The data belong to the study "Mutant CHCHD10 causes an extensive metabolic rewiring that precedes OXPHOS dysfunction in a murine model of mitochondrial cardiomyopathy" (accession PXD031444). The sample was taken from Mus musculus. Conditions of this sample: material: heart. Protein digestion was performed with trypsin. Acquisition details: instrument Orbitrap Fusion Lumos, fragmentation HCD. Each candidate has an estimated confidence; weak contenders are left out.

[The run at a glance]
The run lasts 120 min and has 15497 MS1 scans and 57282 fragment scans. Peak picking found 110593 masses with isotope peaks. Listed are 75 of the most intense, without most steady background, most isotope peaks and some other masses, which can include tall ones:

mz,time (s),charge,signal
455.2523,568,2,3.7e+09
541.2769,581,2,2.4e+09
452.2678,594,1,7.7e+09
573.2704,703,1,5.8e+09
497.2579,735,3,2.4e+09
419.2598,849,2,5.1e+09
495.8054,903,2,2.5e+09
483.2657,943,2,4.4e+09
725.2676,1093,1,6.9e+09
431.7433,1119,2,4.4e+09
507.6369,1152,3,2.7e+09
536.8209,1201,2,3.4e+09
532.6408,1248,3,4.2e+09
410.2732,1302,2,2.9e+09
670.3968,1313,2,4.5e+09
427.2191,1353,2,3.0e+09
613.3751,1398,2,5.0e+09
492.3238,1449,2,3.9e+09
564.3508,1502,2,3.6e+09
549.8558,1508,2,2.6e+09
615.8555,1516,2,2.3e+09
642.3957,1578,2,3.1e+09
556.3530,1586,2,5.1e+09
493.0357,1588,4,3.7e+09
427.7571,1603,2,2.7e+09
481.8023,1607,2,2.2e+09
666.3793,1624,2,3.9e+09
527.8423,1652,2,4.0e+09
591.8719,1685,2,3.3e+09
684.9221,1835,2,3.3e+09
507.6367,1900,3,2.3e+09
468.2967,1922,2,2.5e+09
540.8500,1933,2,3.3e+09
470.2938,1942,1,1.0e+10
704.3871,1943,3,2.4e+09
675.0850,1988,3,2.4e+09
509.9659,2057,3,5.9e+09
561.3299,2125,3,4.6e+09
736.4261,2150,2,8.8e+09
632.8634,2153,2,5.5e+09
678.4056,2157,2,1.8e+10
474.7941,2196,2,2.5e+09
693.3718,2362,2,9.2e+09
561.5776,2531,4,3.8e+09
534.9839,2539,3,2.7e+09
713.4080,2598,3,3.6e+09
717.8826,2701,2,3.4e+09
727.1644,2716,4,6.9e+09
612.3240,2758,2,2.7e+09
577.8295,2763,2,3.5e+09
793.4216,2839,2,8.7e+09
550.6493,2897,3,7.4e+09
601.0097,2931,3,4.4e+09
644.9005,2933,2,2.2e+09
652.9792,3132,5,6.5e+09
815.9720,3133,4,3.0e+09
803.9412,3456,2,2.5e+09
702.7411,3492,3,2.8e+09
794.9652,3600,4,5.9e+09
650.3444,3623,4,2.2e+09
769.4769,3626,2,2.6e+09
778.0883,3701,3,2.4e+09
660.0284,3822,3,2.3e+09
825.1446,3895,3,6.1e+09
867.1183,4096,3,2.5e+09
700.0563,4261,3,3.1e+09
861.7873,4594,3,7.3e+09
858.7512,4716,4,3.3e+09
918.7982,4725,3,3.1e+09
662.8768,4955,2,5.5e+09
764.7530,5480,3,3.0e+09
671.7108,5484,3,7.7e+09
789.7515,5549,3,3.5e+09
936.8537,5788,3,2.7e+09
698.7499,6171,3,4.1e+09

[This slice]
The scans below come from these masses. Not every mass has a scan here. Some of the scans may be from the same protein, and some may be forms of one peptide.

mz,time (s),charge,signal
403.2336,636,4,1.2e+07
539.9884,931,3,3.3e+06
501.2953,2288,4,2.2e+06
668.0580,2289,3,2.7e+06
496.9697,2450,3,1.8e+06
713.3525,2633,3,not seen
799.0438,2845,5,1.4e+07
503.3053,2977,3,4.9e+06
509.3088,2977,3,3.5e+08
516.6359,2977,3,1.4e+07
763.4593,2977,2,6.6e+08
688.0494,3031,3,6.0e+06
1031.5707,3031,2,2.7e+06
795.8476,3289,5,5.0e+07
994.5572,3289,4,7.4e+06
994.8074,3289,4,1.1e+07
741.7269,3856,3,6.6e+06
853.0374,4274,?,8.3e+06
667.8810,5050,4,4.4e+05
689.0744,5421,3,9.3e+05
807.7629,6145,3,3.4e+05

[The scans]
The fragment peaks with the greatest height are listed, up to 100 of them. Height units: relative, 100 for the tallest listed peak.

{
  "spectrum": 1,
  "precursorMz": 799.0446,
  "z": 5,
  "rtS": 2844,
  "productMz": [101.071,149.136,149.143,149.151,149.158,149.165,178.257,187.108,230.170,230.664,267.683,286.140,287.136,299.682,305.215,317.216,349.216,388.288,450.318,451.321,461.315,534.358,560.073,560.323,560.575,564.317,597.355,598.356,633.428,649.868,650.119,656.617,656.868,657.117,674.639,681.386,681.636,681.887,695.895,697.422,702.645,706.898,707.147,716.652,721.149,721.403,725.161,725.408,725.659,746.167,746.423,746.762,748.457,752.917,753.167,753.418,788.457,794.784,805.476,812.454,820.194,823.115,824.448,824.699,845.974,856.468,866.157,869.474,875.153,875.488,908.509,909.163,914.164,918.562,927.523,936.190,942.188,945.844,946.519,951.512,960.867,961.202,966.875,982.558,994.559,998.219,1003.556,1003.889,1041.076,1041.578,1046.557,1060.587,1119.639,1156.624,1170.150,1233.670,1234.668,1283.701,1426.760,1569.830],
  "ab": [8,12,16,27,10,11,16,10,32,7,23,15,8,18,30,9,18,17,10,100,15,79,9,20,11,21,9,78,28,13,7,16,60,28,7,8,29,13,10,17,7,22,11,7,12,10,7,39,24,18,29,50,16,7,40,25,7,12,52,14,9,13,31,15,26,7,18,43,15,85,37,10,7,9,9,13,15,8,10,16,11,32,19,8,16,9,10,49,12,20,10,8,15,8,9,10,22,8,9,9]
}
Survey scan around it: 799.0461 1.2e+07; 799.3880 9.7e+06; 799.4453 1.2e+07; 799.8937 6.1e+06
Peak labels:
y1 +K(+304.21) 451.321
y2 +M(+15.99) 598.356
y2++ 299.682
y3 +V 697.422
y3++ 349.216
y4 +D 812.454
y5 +G 869.474
y6 +L 982.558
b1 +(+304.21)-R 461.315
b9++ 788.457
b10++ +D 845.974
b10+++ 564.317
b12++ +K(+304.21)D 1119.639
b12+++ 746.762
b14+++ +GS 794.784
b16+++ +LE 875.488
b17+++ +V 908.509
b18+++ +T 942.188
b19+++ +G 961.202
b20+++ +Q 1003.889
b21+++ +L 1041.578
b22+++ +G 1060.587
y2-CH4SO 534.358
y2-CH4SO++ 267.683
y3-CH4SO 633.428
y3-CH4SO++ 317.216
y4-CH4SO 748.457
y5-CH4SO 805.476
y6-CH4SO 918.562
LGD internal 286.140
TGQ internal 287.136
immonium Q 101.071
whole tag 305.215
Rank 1: (+304.21)-RPQPSGSK(+304.21)EDK(+304.21)DGSLEVTGQLGDVM(+15.99)K(+304.21) - high, 99%
Source protein: Lon protease homolog, mitochondrial (Lonp1, Q8CGK3)

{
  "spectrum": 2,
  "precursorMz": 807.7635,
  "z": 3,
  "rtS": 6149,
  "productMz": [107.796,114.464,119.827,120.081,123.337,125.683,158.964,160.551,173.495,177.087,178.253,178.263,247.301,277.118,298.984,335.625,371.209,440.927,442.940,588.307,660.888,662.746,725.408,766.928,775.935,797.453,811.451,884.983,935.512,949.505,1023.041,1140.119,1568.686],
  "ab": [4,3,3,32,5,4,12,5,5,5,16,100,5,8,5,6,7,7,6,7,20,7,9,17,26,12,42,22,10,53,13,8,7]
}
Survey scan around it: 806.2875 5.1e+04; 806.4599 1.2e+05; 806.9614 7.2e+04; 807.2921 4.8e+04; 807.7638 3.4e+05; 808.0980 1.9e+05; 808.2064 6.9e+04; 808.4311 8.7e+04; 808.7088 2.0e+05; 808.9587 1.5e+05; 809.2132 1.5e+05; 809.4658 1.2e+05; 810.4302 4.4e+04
Peak labels:
y2 +SA 177.087
b6++ 660.888
b7++ +E 725.408
b8++ +T 775.935
b9++ +A 811.451
b10++ +F 884.983
b11++ +E 949.505
b12++ +F 1023.041
b8-H2O++ 766.928
FE internal 277.118
immonium F 120.081
Rank 1: (+304.21)-ELT(-18.01)EEK(+304.21)ETAFEFLSSA - very low, 25% / (+304.21)-E(-18.01)LTEEK(+304.21)ETAFEFLSSA - very low, 20% / (+304.21)-ELTE(-18.01)EK(+304.21)ETAFEFLSSA - very low, 20% / (+304.21)-ELTEE(-18.01)K(+304.21)ETAFEFLSSA - very low, 20% / none of these - very low, 15%
Source protein: Malate dehydrogenase, cytoplasmic (Mdh1, P14152)

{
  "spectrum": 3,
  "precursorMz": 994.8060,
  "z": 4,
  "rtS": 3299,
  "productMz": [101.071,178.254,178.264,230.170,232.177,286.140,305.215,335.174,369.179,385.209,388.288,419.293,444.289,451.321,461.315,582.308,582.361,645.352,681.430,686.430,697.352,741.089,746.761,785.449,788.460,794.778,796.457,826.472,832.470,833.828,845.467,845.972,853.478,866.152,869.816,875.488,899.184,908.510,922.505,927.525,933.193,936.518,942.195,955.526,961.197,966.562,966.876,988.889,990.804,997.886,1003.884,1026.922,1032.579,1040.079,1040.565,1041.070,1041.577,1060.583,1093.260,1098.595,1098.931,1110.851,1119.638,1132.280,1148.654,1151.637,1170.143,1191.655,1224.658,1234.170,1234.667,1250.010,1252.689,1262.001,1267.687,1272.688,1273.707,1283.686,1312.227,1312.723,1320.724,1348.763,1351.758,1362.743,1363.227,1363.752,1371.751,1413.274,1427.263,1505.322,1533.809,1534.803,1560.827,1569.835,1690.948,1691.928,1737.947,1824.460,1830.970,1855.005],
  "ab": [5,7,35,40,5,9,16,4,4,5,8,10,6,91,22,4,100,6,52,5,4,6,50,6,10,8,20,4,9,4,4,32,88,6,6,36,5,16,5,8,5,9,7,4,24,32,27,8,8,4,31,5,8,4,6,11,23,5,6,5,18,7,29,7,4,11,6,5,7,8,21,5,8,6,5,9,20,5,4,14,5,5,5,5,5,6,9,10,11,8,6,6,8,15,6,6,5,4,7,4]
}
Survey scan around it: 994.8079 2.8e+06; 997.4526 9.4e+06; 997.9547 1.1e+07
Peak labels:
y1 +K(+304.21) 451.321
y2 +M 582.361
y3 +V 681.430
y4 +D 796.457
y5 +G 853.478
y6 +L 966.562
y8 +GQ 1151.637
y9 +T 1252.689
y10 +V 1351.758
y14 1737.947
b1 +(+304.21)-R 461.315
b3 +PQ 686.430
b6 +PSG 927.525
b9++ +SK(+304.21)E 788.460
b10 +D 1690.948
b10++ 845.972
b12++ +K(+304.21)D 1119.638
b12+++ 746.761
b14++ +GS 1191.655
b14+++ 794.778
b15+++ +L 832.470
b16++ +E 1312.723
b16+++ 875.488
b17+++ +V 908.510
b18+++ +T 942.195
b19+++ +G 961.197
b20++ +Q 1505.322
b20+++ 1003.884
b21+++ +L 1041.577
b22+++ +G 1060.583
b23+++ +D 1098.931
LGD internal 286.140
LGDV internal 385.209
immonium Q 101.071
whole tag 305.215
Rank 1: (+304.21)-RPQPSGSK(+304.21)EDK(+304.21)DGSLEVTGQLGDVMK(+304.21) at M+1 - high, 99%
Source protein: Lon protease homolog, mitochondrial (Lonp1, Q8CGK3)

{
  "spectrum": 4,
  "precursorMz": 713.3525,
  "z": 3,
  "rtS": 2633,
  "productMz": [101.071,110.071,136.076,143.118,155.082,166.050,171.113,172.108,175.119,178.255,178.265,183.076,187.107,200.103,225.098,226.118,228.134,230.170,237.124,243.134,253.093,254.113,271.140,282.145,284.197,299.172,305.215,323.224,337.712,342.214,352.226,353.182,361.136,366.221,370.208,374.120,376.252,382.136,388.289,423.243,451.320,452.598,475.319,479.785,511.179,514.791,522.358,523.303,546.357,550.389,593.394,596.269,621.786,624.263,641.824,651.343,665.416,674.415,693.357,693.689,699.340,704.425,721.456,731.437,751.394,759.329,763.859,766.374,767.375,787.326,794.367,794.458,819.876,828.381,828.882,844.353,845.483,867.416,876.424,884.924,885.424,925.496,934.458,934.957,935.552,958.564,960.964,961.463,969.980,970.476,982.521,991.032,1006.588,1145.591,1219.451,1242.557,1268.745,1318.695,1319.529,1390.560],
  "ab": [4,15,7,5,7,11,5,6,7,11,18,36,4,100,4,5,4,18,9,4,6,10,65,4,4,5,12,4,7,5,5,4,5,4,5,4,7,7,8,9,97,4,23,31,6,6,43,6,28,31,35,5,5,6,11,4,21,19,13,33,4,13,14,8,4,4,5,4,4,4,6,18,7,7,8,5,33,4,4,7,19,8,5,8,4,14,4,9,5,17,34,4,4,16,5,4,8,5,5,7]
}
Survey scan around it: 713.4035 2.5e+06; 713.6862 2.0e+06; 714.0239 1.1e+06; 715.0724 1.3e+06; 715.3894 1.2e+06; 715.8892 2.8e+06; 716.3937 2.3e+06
Peak labels:
y1 +K(+304.21) 451.320
y2 +V 550.389
y3 +D 665.416
y4 +E 794.458
y5 +M 925.496
y6 +G 982.521
y7 +Y 1145.591
y8++ +H 641.824
y9++ +D 699.340
y10++ +E 763.859
y11++ +E 828.381
y12++ +L 884.924
y13++ +V 934.458
y14++ +A 969.980
b2 +AQ 200.103
b3 +A 271.140
b4 +V 370.208
y14-H2O++ 960.964
y14-NH3++ 961.463
b2-NH3 183.076
b3-NH3 254.113
b4-NH3 353.182
a2 172.108
a4 342.214
AV-CO internal 143.118
AV internal 171.113
DH-CO internal 225.098
LE internal 243.134
DH internal 253.093
AVL internal 284.197
QAV internal 299.172
EED internal 374.120
EDH internal 382.136
EEDH internal 511.179
immonium Q 101.071
immonium H 110.071
immonium Y 136.076
whole tag 305.215
y11++ isotope 828.882
y13++ isotope 934.957
Rank 1: AQAVLEEDHYGMEDVK(+304.21) - high, 99%
Source protein: Lon protease homolog, mitochondrial (Lonp1, Q8CGK3)

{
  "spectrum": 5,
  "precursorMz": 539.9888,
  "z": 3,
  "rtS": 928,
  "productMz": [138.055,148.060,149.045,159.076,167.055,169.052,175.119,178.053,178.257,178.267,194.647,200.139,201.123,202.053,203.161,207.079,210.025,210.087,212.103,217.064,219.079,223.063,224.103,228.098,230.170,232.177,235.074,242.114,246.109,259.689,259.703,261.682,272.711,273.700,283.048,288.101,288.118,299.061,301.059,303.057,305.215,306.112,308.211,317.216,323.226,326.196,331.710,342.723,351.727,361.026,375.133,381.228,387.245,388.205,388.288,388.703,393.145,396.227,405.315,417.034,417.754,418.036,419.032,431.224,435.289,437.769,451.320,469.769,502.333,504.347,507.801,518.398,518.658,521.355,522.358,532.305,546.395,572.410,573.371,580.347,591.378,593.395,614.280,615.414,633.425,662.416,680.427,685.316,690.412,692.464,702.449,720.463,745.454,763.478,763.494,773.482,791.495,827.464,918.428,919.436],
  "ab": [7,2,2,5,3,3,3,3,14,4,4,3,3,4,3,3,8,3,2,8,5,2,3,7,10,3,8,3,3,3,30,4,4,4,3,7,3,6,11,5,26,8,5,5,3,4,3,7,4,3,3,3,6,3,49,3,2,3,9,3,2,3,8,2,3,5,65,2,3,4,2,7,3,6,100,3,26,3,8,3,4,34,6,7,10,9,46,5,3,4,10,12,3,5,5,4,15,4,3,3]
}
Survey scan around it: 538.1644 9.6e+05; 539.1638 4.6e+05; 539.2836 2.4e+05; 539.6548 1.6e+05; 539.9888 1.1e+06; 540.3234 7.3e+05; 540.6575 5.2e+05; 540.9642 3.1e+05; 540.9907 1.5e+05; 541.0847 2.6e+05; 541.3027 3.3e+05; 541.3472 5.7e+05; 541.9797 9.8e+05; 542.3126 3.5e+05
Peak labels:
y1 +K(+304.21) 451.320
y2 +A 522.358
y2++ 261.682
y3 +A 593.395
y4 +S 680.427
y5 +M(+15.99) 827.464
b2 +K(+304.21)L 546.395
b2++ 273.700
b3 +S 633.425
b3++ 317.216
b4 +S 720.463
b5 +A 791.495
b6++ +M(+15.99) 469.769
y2-H2O 504.347
y4-H2O 662.416
y4-H2O++ 331.710
b3-H2O 615.414
b3-H2O++ 308.211
b4-H2O 702.449
b4-H2O++ 351.727
b5-H2O 773.482
b5-H2O++ 387.245
a1 405.315
a2 518.398
a4 692.464
precursor-CH4SO+++ 518.658
SA internal 159.076
LS internal 201.123
M(+15.99)S-CO internal 207.079
M(+15.99)S-H2O internal 217.064
AM(+15.99) internal 219.079
SSA-H2O internal 228.098
M(+15.99)S internal 235.074
SSA internal 246.109
SAM(+15.99)-H2O internal 288.101
SAM(+15.99) internal 306.112
SSAM(+15.99) internal 393.145
whole tag 305.215
Rank 1: K(+304.21)LSSAM(+15.99)SAAK(+304.21) - fairly high, 90% / (+304.21)-KLSSAM(+15.99)SAAK(+304.21) - very low, 5%
Source protein: Malate dehydrogenase, cytoplasmic (Mdh1, P14152)

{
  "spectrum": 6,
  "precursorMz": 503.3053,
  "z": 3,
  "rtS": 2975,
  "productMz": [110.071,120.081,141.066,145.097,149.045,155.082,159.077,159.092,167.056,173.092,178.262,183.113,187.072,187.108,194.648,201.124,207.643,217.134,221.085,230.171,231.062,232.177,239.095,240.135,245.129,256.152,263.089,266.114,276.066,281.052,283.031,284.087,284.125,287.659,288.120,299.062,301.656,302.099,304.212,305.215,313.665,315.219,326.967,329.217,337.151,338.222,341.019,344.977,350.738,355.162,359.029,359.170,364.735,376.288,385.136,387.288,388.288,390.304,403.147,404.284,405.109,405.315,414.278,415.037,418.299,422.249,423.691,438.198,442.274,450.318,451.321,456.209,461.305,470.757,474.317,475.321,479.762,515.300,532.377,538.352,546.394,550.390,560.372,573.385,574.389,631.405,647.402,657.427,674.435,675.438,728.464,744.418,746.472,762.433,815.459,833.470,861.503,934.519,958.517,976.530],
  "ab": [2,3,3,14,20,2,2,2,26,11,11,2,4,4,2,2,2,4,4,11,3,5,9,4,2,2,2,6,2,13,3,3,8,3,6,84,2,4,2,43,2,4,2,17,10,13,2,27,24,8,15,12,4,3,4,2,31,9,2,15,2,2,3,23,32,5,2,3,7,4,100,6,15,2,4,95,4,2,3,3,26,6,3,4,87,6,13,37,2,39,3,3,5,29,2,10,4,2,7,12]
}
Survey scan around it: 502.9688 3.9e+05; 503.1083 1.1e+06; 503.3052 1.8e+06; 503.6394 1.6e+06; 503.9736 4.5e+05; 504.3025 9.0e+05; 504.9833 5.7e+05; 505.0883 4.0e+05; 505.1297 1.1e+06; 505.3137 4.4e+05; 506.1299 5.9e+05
Peak labels:
y1 +K(+304.21) 451.321
y2 +V 550.390
y3 +D(-18.01) 647.402
y4 +D 762.433
y5 +A 833.470
y6 +T 934.519
b1 +(+304.21)-L 418.299
b2 +G 475.321
b3 +V 574.389
b4 +T 675.438
b5 +A 746.472
b6 +D 861.503
b7 +D(-18.01) 958.517
y2-H2O 532.377
y4-H2O 744.418
y5-H2O 815.459
b4-H2O 657.427
b5-H2O 728.464
a1 390.304
a3 546.394
TA-CO internal 145.097
TA-H2O internal 155.082
AD-CO internal 159.077
TA internal 173.092
VT-H2O internal 183.113
AD internal 187.072
VT internal 201.124
ADD(-18.01) internal 284.087
TAD internal 288.120
TADD(-18.01) internal 385.136
whole tag 305.215
Rank 1: (+304.21)-LGVTADD(-18.01)VK(+304.21) - fairly high, 90%
Source protein: Malate dehydrogenase, cytoplasmic (Mdh1, P14152)

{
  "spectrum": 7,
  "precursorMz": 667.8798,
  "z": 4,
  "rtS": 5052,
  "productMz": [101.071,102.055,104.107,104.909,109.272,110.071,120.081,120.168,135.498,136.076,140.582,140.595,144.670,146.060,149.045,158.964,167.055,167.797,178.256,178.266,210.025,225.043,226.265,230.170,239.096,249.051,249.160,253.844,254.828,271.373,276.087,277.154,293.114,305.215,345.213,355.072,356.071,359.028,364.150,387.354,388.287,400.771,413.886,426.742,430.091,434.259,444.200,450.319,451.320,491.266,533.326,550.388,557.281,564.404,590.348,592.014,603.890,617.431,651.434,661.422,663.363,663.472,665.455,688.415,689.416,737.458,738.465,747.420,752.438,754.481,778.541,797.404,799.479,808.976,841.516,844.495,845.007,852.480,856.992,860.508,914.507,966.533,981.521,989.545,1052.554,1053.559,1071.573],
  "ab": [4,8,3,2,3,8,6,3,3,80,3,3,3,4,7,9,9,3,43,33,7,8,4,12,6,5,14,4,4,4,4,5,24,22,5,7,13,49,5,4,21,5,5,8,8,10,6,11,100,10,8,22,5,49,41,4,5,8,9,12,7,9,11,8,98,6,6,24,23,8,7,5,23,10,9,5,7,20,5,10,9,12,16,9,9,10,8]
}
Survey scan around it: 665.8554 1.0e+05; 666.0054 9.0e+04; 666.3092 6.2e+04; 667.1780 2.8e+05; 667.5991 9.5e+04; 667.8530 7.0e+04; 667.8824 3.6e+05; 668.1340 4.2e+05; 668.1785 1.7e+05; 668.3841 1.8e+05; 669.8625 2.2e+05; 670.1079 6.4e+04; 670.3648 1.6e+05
Peak labels:
y1 +K(+304.21) 451.320
y2 +L 564.404
y3 +W(+3.99) 754.481
y4 +S 841.516
y6 +DD 1071.573
y7++ +K(+304.21) 752.438
y8++ +L 808.976
y9++ +A 844.495
b1 +(+304.21)-E 434.259
b2 +V 533.326
b3 +G 590.348
b4 +V 689.416
b5 +Y 852.480
b6 +E 981.521
b7 +A 1052.554
b9++ +LK(+304.21) 799.479
b10++ +D 856.992
b11++ +D 914.507
y3-NH3 737.458
y6-H2O 1053.559
a4 661.422
YE internal 293.114
YEA internal 364.150
ALK(+304.21) internal 617.431
K(+304.21)DD internal 663.363
immonium E 102.055
immonium Y 136.076
whole tag 305.215
Rank 1: (+304.21)-EVGVYEALK(+304.21)DDSW(+3.99)LK(+304.21) - fairly high, 90%
Source protein: Malate dehydrogenase, cytoplasmic (Mdh1, P14152)

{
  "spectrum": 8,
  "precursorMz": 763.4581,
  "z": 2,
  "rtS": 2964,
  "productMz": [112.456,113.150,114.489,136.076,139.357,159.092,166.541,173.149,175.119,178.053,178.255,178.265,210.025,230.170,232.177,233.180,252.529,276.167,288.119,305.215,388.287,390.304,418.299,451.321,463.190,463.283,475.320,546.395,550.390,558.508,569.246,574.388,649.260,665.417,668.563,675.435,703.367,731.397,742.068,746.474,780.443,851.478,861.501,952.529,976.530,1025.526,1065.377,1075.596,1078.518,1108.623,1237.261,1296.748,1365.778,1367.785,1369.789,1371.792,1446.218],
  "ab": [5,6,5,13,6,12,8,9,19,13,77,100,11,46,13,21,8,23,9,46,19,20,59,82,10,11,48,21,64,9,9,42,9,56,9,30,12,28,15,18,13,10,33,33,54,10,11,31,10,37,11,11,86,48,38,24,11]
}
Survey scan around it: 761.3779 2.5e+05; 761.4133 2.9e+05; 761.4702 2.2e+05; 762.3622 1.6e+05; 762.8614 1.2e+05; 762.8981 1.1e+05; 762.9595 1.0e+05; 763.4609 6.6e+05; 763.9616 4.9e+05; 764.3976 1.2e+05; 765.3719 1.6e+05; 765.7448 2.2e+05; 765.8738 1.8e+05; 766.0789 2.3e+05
Relative to scan 6, the neutral mass is about 18.01 Da heavier. Shared peaks include scan 6's b1, b2, b3, b4, b5, b6, y1 and y2. Shifted by that mass: scan 6's b7 to 976.530, y3 to 665.417, y4 to 780.443, y5 to 851.478, y6 to 952.529.
Peak labels:
y1 +K(+304.21) 451.321
y2 +V 550.390
y3 +D 665.417
y4 +D 780.443
y5 +A 851.478
y6 +T 952.529
y8 +GV 1108.623
b1 +(+304.21)-L 418.299
b2 +G 475.320
b3 +V 574.388
b4 +T 675.435
b5 +A 746.474
b6 +D 861.501
b7 +D 976.530
b8 +V 1075.596
a1 390.304
a3 546.395
TAD internal 288.119
whole tag 305.215
Rank 1: (+304.21)-LGVTADDVK(+304.21) - high, 99%
Source protein: Malate dehydrogenase, cytoplasmic (Mdh1, P14152)

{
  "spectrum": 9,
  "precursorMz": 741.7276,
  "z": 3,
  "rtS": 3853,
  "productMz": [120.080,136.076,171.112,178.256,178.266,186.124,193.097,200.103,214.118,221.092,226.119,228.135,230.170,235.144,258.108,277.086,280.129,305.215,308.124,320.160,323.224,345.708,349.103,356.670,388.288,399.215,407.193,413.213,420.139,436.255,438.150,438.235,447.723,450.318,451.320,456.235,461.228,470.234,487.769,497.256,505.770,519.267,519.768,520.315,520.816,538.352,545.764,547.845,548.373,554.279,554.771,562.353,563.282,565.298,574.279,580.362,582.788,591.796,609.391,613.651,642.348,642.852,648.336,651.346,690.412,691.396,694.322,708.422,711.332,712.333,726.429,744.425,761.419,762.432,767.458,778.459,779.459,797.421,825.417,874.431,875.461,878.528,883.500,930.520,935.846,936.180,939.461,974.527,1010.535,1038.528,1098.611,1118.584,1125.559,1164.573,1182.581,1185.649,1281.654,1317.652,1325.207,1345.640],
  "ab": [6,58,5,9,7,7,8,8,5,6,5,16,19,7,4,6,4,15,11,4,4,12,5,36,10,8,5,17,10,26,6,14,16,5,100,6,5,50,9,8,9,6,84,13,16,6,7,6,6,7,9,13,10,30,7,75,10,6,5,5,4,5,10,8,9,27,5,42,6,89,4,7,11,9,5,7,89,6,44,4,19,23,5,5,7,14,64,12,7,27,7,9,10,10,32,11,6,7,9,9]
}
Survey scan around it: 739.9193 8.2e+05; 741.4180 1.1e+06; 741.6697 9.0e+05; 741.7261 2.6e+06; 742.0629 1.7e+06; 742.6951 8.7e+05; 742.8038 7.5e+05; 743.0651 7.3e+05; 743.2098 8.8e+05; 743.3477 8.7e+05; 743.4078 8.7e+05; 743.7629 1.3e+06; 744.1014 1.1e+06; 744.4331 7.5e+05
Peak labels:
y1 +K(+304.21) 451.320
y2 +E 580.362
y3 +Q 708.422
y4 +A 779.459
y5 +V 878.528
y7 +GY 1098.611
y8 +S 1185.649
b1 +(+304.21)-M 436.255
b2 +E 565.298
b3 +M(+15.99) 712.333
b4 +I 825.417
b5 +N 939.461
b6 +V 1038.528
b7 +S 1125.559
b8 +G 1182.581
b9 +Y 1345.640
y2-H2O 562.353
y3-H2O 690.412
y3-NH3 691.396
y3-H2O++ 345.708
y4-NH3 762.432
b3-CH4SO 648.336
b3-H2O 694.322
b4-CH4SO 761.419
b5-CH4SO 875.461
b6-CH4SO 974.527
b8-CH4SO 1118.584
b8-H2O 1164.573
b9-CH4SO 1281.654
a4 797.421
a6 1010.535
a9 1317.652
VA internal 171.112
NV-CO internal 186.124
GY-CO internal 193.097
AQ internal 200.103
NV internal 214.118
GY internal 221.092
IN internal 228.135
QE internal 258.108
EM(+15.99) internal 277.086
SGY internal 308.124
GYV internal 320.160
VSGY internal 407.193
immonium Y 136.076
whole tag 305.215
Rank 1: (+304.21)-MEM(+15.99)INVSGYVAQEK(+304.21) - high, 99%
Source protein: Lon protease homolog, mitochondrial (Lonp1, Q8CGK3)

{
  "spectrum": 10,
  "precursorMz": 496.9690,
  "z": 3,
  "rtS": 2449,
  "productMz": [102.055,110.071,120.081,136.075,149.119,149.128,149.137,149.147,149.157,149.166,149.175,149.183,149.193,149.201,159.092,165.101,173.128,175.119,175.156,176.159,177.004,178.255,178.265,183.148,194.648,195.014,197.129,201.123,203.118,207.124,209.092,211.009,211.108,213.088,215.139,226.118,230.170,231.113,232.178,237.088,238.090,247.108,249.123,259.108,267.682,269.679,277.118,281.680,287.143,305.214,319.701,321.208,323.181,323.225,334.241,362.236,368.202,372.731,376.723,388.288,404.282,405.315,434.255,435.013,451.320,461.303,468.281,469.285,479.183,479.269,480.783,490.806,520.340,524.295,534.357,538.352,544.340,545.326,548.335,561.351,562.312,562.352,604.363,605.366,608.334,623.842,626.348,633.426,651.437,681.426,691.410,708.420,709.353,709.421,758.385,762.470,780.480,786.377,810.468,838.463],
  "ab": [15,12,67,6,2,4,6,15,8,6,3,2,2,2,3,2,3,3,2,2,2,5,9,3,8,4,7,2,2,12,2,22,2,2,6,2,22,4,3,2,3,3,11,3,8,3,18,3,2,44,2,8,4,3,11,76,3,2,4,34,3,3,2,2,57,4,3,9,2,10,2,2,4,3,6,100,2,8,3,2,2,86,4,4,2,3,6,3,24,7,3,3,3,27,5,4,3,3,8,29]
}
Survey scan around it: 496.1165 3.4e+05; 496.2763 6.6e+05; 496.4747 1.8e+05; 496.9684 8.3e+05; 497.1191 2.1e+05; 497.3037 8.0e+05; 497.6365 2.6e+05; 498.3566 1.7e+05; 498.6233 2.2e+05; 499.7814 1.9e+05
Peak labels:
y1 +K(+304.21) 451.320
y2 +S 538.352
y2++ 269.679
y3 +L 651.437
y4 +E 780.480
b2 +K(+304.21)E 562.352
b2++ 281.680
b3 +F 709.421
b4 +E 838.463
y2-H2O 520.340
y3-H2O 633.426
y4-H2O 762.470
b2-H2O 544.340
b2-NH3 545.326
b3-H2O 691.410
a1 405.315
a2 534.357
a3 681.426
a4 810.468
LS-CO internal 173.128
LS internal 201.123
EF-CO internal 249.123
EF-H2O internal 259.108
EF internal 277.118
immonium E 102.055
immonium F 120.081
whole tag 305.214
Rank 1: K(+304.21)EFELSK(+304.21) - medium, 65% / none of these - very low, 35%
Source protein: Lon protease homolog, mitochondrial (Lonp1, Q8CGK3), if the peptide is right

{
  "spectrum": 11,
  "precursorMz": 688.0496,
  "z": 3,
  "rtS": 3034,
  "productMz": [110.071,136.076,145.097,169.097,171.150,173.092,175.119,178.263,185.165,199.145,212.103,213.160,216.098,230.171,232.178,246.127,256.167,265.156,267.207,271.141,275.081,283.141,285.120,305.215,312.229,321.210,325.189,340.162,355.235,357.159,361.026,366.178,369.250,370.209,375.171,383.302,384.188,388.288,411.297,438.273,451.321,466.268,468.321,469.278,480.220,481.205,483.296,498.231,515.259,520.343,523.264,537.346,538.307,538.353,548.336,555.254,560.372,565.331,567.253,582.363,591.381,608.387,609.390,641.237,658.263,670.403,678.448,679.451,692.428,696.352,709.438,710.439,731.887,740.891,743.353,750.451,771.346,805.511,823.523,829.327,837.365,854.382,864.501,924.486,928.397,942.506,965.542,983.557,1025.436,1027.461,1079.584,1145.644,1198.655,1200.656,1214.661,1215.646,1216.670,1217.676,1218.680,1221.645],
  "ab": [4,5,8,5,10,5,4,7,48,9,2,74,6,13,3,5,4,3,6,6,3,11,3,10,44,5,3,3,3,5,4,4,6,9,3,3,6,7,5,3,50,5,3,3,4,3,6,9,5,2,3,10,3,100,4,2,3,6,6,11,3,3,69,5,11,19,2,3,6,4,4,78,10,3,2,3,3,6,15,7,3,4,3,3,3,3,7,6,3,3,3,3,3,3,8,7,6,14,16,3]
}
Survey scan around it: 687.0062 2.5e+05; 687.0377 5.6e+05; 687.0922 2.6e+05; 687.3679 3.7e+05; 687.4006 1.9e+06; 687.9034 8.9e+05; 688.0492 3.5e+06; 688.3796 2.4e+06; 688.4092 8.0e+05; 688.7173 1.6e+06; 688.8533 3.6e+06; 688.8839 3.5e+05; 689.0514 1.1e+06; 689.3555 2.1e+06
Peak labels:
y1 +K(+304.21) 451.321
y2 +S 538.353
y3 +A 609.390
y4 +T 710.439
y5 +L 823.523
y6 +C(+57.02) 983.557
y8 +TN 1198.655
y11++ +PAN 740.891
b2 +VI 213.160
b3 +V 312.229
b4 +V 411.297
b5 +G 468.321
b6 +N 582.363
b8 +PA 750.451
b9 +N 864.501
b10 +T 965.542
b11 +N 1079.584
y2-H2O 520.343
y3-H2O 591.381
y4-H2O 692.428
y5-H2O 805.511
y11-H2O++ 731.887
b6-NH3 565.331
a2 185.165
a4 383.302
TA-CO internal 145.097
PA internal 169.097
VV-CO internal 171.150
TA internal 173.092
VV internal 199.145
NP internal 212.103
NT internal 216.098
VVG internal 256.167
VGN internal 271.141
NC(+57.02) internal 275.081
NPA internal 283.141
GNPA internal 340.162
C(+57.02)LT-H2O internal 357.159
IVVG internal 369.250
VVGN internal 370.209
C(+57.02)LT internal 375.171
PANT internal 384.188
PANTN internal 498.231
PANTNC(+57.02) internal 658.263
whole tag 305.215
Rank 1: VIVVGNPANTNC(+57.02)LTASK(+304.21) - high, 99%
Source protein: Malate dehydrogenase, cytoplasmic (Mdh1, P14152)

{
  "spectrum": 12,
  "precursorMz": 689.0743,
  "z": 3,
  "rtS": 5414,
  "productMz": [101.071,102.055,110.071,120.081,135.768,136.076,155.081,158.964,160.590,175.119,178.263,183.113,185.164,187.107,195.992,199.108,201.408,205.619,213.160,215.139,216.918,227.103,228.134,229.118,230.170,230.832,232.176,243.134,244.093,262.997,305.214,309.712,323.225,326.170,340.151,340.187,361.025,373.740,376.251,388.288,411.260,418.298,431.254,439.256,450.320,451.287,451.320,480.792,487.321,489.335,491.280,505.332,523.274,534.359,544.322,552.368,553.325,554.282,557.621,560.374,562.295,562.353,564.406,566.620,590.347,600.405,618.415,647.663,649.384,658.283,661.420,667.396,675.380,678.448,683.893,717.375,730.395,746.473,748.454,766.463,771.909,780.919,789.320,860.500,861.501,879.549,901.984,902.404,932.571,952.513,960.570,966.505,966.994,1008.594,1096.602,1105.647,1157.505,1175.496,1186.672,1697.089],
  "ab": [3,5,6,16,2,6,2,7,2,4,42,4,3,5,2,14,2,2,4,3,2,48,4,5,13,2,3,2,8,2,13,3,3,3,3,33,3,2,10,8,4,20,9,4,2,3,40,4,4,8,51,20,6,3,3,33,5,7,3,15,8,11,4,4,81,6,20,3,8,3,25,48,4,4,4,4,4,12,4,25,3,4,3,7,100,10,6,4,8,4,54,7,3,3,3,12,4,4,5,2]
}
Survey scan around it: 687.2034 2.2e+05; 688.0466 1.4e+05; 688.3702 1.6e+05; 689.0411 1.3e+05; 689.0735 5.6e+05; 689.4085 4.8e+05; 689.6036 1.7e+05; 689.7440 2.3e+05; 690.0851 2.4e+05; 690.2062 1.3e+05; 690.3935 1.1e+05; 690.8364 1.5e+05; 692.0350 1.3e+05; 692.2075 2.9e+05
Peak labels:
y1 +K(+304.21) 451.320
y2 +T 552.368
y3 +D 667.396
y4 +V 766.463
y5 +L 879.549
y6 +E 1008.594
y7 +P 1105.647
y7++ 553.325
b1 +(+304.21)-L 418.298
b2 +S 505.332
b3 +L 618.415
b4 +Q 746.473
b5 +D 861.501
b6 +V 960.570
b8 +PE 1186.672
y2-H2O 534.359
y3-H2O 649.384
y4-H2O 748.454
y7-H2O++ 544.322
b2-H2O 487.321
b3-H2O 600.405
a6 932.571
LV-CO internal 185.164
PE-CO internal 199.108
LV internal 213.160
EL-CO internal 215.139
PE internal 227.103
EL internal 243.134
QD internal 244.093
VPE internal 326.170
PEL internal 340.187
VPEL internal 439.256
PELVD internal 554.282
immonium Q 101.071
immonium E 102.055
whole tag 305.214
Rank 1: (+304.21)-LSLQDVPELVDTK(+304.21) - high, 99%
Source protein: Refilin-B (Rflnb, Q5SVD0)

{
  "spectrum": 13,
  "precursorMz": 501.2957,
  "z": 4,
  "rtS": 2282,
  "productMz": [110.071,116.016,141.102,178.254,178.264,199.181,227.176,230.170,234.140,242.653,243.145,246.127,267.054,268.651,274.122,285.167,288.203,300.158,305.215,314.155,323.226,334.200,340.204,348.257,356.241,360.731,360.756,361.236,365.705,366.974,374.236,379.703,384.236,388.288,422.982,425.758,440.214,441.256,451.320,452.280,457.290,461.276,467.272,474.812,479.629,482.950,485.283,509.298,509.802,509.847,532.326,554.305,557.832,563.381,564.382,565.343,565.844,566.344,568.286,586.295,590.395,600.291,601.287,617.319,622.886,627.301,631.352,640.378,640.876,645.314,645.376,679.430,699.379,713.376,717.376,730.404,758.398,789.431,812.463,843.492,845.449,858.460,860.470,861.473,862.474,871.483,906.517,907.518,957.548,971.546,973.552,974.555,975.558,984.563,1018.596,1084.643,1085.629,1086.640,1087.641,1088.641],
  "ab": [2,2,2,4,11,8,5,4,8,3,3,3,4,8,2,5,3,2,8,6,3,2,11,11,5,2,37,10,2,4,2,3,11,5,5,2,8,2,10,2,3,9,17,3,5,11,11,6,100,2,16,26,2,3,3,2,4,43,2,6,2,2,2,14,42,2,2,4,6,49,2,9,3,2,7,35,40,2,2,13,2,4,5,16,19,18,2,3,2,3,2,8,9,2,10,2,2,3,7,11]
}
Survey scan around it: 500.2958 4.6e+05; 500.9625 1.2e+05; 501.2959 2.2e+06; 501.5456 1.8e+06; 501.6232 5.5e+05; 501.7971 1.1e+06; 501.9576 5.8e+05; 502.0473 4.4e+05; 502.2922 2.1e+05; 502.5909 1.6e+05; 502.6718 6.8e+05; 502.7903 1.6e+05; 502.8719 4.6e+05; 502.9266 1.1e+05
Peak labels:
y1 +K(+304.21) 451.320
y3++ +NR 361.236
y4++ +E 425.758
y5++ +A 461.276
y6 +P 1018.596
y6++ 509.802
y6+++ 340.204
y7++ +L 566.344
y8++ +I 622.886
y9++ +I 679.430
b3 +RAG 285.167
b4 +V 384.236
b5 +T 485.283
b5++ 243.145
b6 +C(+57.02) 645.314
b7 +I 758.398
b7++ 379.703
b8 +I 871.483
b9 +L 984.563
y2-NH3 590.395
y7-NH3++ 557.832
b5-H2O 467.272
b5-H2O++ 234.140
b6-H2O 627.301
b6-H2O++ 314.155
a4 356.241
a5 457.290
a6 617.319
a7 730.404
a8 843.492
II-CO internal 199.181
II internal 227.176
C(+57.02)I-CO internal 246.127
C(+57.02)I internal 274.122
PAENR internal 568.286
whole tag 305.215
Rank 1: RAGVTC(+57.02)IILPAENRK(+304.21) - high, 99%
Source protein: Lon protease homolog, mitochondrial (Lonp1, Q8CGK3)

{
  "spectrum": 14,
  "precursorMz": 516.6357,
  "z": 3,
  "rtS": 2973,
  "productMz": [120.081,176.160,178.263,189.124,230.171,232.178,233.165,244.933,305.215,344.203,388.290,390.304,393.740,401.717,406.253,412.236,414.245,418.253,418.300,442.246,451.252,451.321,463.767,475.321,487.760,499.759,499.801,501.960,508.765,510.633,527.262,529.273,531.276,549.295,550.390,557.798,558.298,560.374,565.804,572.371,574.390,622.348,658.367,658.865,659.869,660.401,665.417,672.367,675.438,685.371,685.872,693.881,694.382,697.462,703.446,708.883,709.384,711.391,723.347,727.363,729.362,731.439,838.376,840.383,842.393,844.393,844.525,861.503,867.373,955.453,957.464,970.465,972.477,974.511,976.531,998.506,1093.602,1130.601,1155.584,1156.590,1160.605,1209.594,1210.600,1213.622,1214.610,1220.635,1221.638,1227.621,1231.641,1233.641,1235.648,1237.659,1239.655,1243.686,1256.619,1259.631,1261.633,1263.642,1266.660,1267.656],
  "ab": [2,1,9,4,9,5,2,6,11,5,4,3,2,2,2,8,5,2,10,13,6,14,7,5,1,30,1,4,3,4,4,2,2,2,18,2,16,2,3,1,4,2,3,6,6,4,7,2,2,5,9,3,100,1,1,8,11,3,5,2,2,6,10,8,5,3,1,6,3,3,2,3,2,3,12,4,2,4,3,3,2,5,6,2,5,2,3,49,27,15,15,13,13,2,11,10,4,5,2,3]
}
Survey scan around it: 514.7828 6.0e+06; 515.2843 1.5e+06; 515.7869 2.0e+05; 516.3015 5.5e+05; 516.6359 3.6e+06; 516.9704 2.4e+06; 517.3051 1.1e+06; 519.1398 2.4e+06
Peak labels:
y1 +K(+304.21) 451.321
y2 +V 550.390
y3 +D 665.417
y4++ +D(+21.98) 401.717
y6 +TA 974.511
y6++ 487.760
y8 +GV 1130.601
y8++ 565.804
b1 +(+304.21)-L 418.300
b2 +G 475.321
b3 +V 574.390
b4 +T 675.438
b7 +AD(+21.98)D 998.506
a1 390.304
precursor-H2O+++ 510.633
whole tag 305.215
Rank 1: (+304.21)-LGVTADDVK(+304.21) and a sodium ion in place of a proton (+21.982 Da), position not fixed by the fragments - low, 40% / none of these - low, 60%
Source protein: Malate dehydrogenase, cytoplasmic (Mdh1, P14152), if the peptide is right

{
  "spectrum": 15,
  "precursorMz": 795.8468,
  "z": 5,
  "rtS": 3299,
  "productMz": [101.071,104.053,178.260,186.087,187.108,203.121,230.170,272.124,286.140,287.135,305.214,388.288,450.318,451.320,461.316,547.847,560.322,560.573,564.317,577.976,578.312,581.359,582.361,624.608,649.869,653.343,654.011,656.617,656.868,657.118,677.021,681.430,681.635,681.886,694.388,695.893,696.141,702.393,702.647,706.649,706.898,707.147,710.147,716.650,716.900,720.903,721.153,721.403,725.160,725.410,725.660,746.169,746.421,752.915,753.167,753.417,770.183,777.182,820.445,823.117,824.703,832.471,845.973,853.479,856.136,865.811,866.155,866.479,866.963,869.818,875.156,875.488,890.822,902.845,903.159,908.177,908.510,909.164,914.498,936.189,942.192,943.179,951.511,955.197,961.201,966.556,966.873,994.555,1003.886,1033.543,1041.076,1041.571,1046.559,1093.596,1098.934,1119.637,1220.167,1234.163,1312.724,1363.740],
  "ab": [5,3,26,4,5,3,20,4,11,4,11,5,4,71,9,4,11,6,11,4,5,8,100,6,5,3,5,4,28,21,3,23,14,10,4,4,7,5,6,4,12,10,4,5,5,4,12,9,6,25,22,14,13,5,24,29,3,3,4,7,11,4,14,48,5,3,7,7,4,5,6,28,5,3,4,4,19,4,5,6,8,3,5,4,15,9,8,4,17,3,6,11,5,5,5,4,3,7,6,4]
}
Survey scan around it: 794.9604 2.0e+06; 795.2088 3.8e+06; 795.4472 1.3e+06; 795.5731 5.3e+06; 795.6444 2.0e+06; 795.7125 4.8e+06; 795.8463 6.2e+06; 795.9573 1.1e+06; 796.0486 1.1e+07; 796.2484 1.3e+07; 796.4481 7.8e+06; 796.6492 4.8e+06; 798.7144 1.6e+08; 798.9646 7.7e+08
Compared with scan 1, the neutral mass is about 15.99 Da lighter. Recurring here: scan 1's b10+++, b12++, b16+++, b17+++, b18+++, b19+++, b20+++ and y1. Moved by the same mass: scan 1's y2 to 582.361, y3 to 681.430, y5 to 853.479, y6 to 966.556.
Peak labels:
y1 +K(+304.21) 451.320
y2 +M 582.361
y3 +V 681.430
y5 +GD 853.479
y6 +L 966.556
b1 +(+304.21)-R 461.316
b10++ 845.973
b10+++ 564.317
b12++ +K(+304.21)D 1119.637
b15+++ +GSL 832.471
b16++ +E 1312.724
b16+++ 875.488
b17+++ +V 908.510
b18+++ +T 942.192
b19+++ +G 961.201
b20+++ +Q 1003.886
b23+++ +LGD 1098.934
precursor++++ 994.555
GDV internal 272.124
LGD internal 286.140
TGQ internal 287.135
immonium Q 101.071
immonium M 104.053
whole tag 305.214
Rank 1: (+304.21)-RPQPSGSK(+304.21)EDK(+304.21)DGSLEVTGQLGDVMK(+304.21) - high, 99%
Source protein: Lon protease homolog, mitochondrial (Lonp1, Q8CGK3)

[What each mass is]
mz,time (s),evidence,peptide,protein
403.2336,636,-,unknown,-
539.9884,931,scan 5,K(+304.21)LSSAM(+15.99)SAAK(+304.21) (site uncertain),Mdh1
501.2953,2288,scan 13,RAGVTC(+57.02)IILPAENRK(+304.21),Lonp1
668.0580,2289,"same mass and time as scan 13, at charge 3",RAGVTC(+57.02)IILPAENRK(+304.21),Lonp1
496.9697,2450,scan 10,K(+304.21)EFELSK(+304.21) (uncertain),"Lonp1, if the peptide is right"
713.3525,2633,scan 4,AQAVLEEDHYGMEDVK(+304.21),Lonp1
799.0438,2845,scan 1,(+304.21)-RPQPSGSK(+304.21)EDK(+304.21)DGSLEVTGQLGDVM(+15.99)K(+304.21),Lonp1
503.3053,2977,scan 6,(+304.21)-LGVTADD(-18.01)VK(+304.21),Mdh1
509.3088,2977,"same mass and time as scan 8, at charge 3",(+304.21)-LGVTADDVK(+304.21),Mdh1
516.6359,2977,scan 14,(+304.21)-LGVTADDVK(+304.21) + a sodium ion in place of a proton (+21.982 Da) (site open) (only a guess),"Mdh1, if the peptide is right"
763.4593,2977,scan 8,(+304.21)-LGVTADDVK(+304.21),Mdh1
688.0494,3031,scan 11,VIVVGNPANTNC(+57.02)LTASK(+304.21),Mdh1
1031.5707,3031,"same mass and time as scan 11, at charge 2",VIVVGNPANTNC(+57.02)LTASK(+304.21),Mdh1
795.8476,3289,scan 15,(+304.21)-RPQPSGSK(+304.21)EDK(+304.21)DGSLEVTGQLGDVMK(+304.21),Lonp1
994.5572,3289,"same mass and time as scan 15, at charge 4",(+304.21)-RPQPSGSK(+304.21)EDK(+304.21)DGSLEVTGQLGDVMK(+304.21),Lonp1
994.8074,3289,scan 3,(+304.21)-RPQPSGSK(+304.21)EDK(+304.21)DGSLEVTGQLGDVMK(+304.21) at M+1,Lonp1
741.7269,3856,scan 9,(+304.21)-MEM(+15.99)INVSGYVAQEK(+304.21),Lonp1
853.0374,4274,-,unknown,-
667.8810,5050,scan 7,(+304.21)-EVGVYEALK(+304.21)DDSW(+3.99)LK(+304.21),Mdh1
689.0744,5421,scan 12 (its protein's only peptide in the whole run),(+304.21)-LSLQDVPELVDTK(+304.21),Rflnb (rests on one peptide)
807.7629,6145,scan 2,(+304.21)-ELT(-18.01)EEK(+304.21)ETAFEFLSSA (site uncertain),Mdh1

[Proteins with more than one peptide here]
- Scans 1, 3, 4, 9, 13 and 15: 4 peptides of Lon protease homolog, mitochondrial (Lonp1, Q8CGK3). These scans cover residues 472-487, 642-655, 775-800 and 893-907 of its 949 residues. Scan 10 may belong here too.
- Scans 2, 5, 6, 7, 8 and 11: 5 peptides of Malate dehydrogenase, cytoplasmic (Mdh1, P14152). These scans cover residues 126-142, 171-179, 206-220, 239-248 and 319-334 of its 334 residues. Scan 14 may belong here too.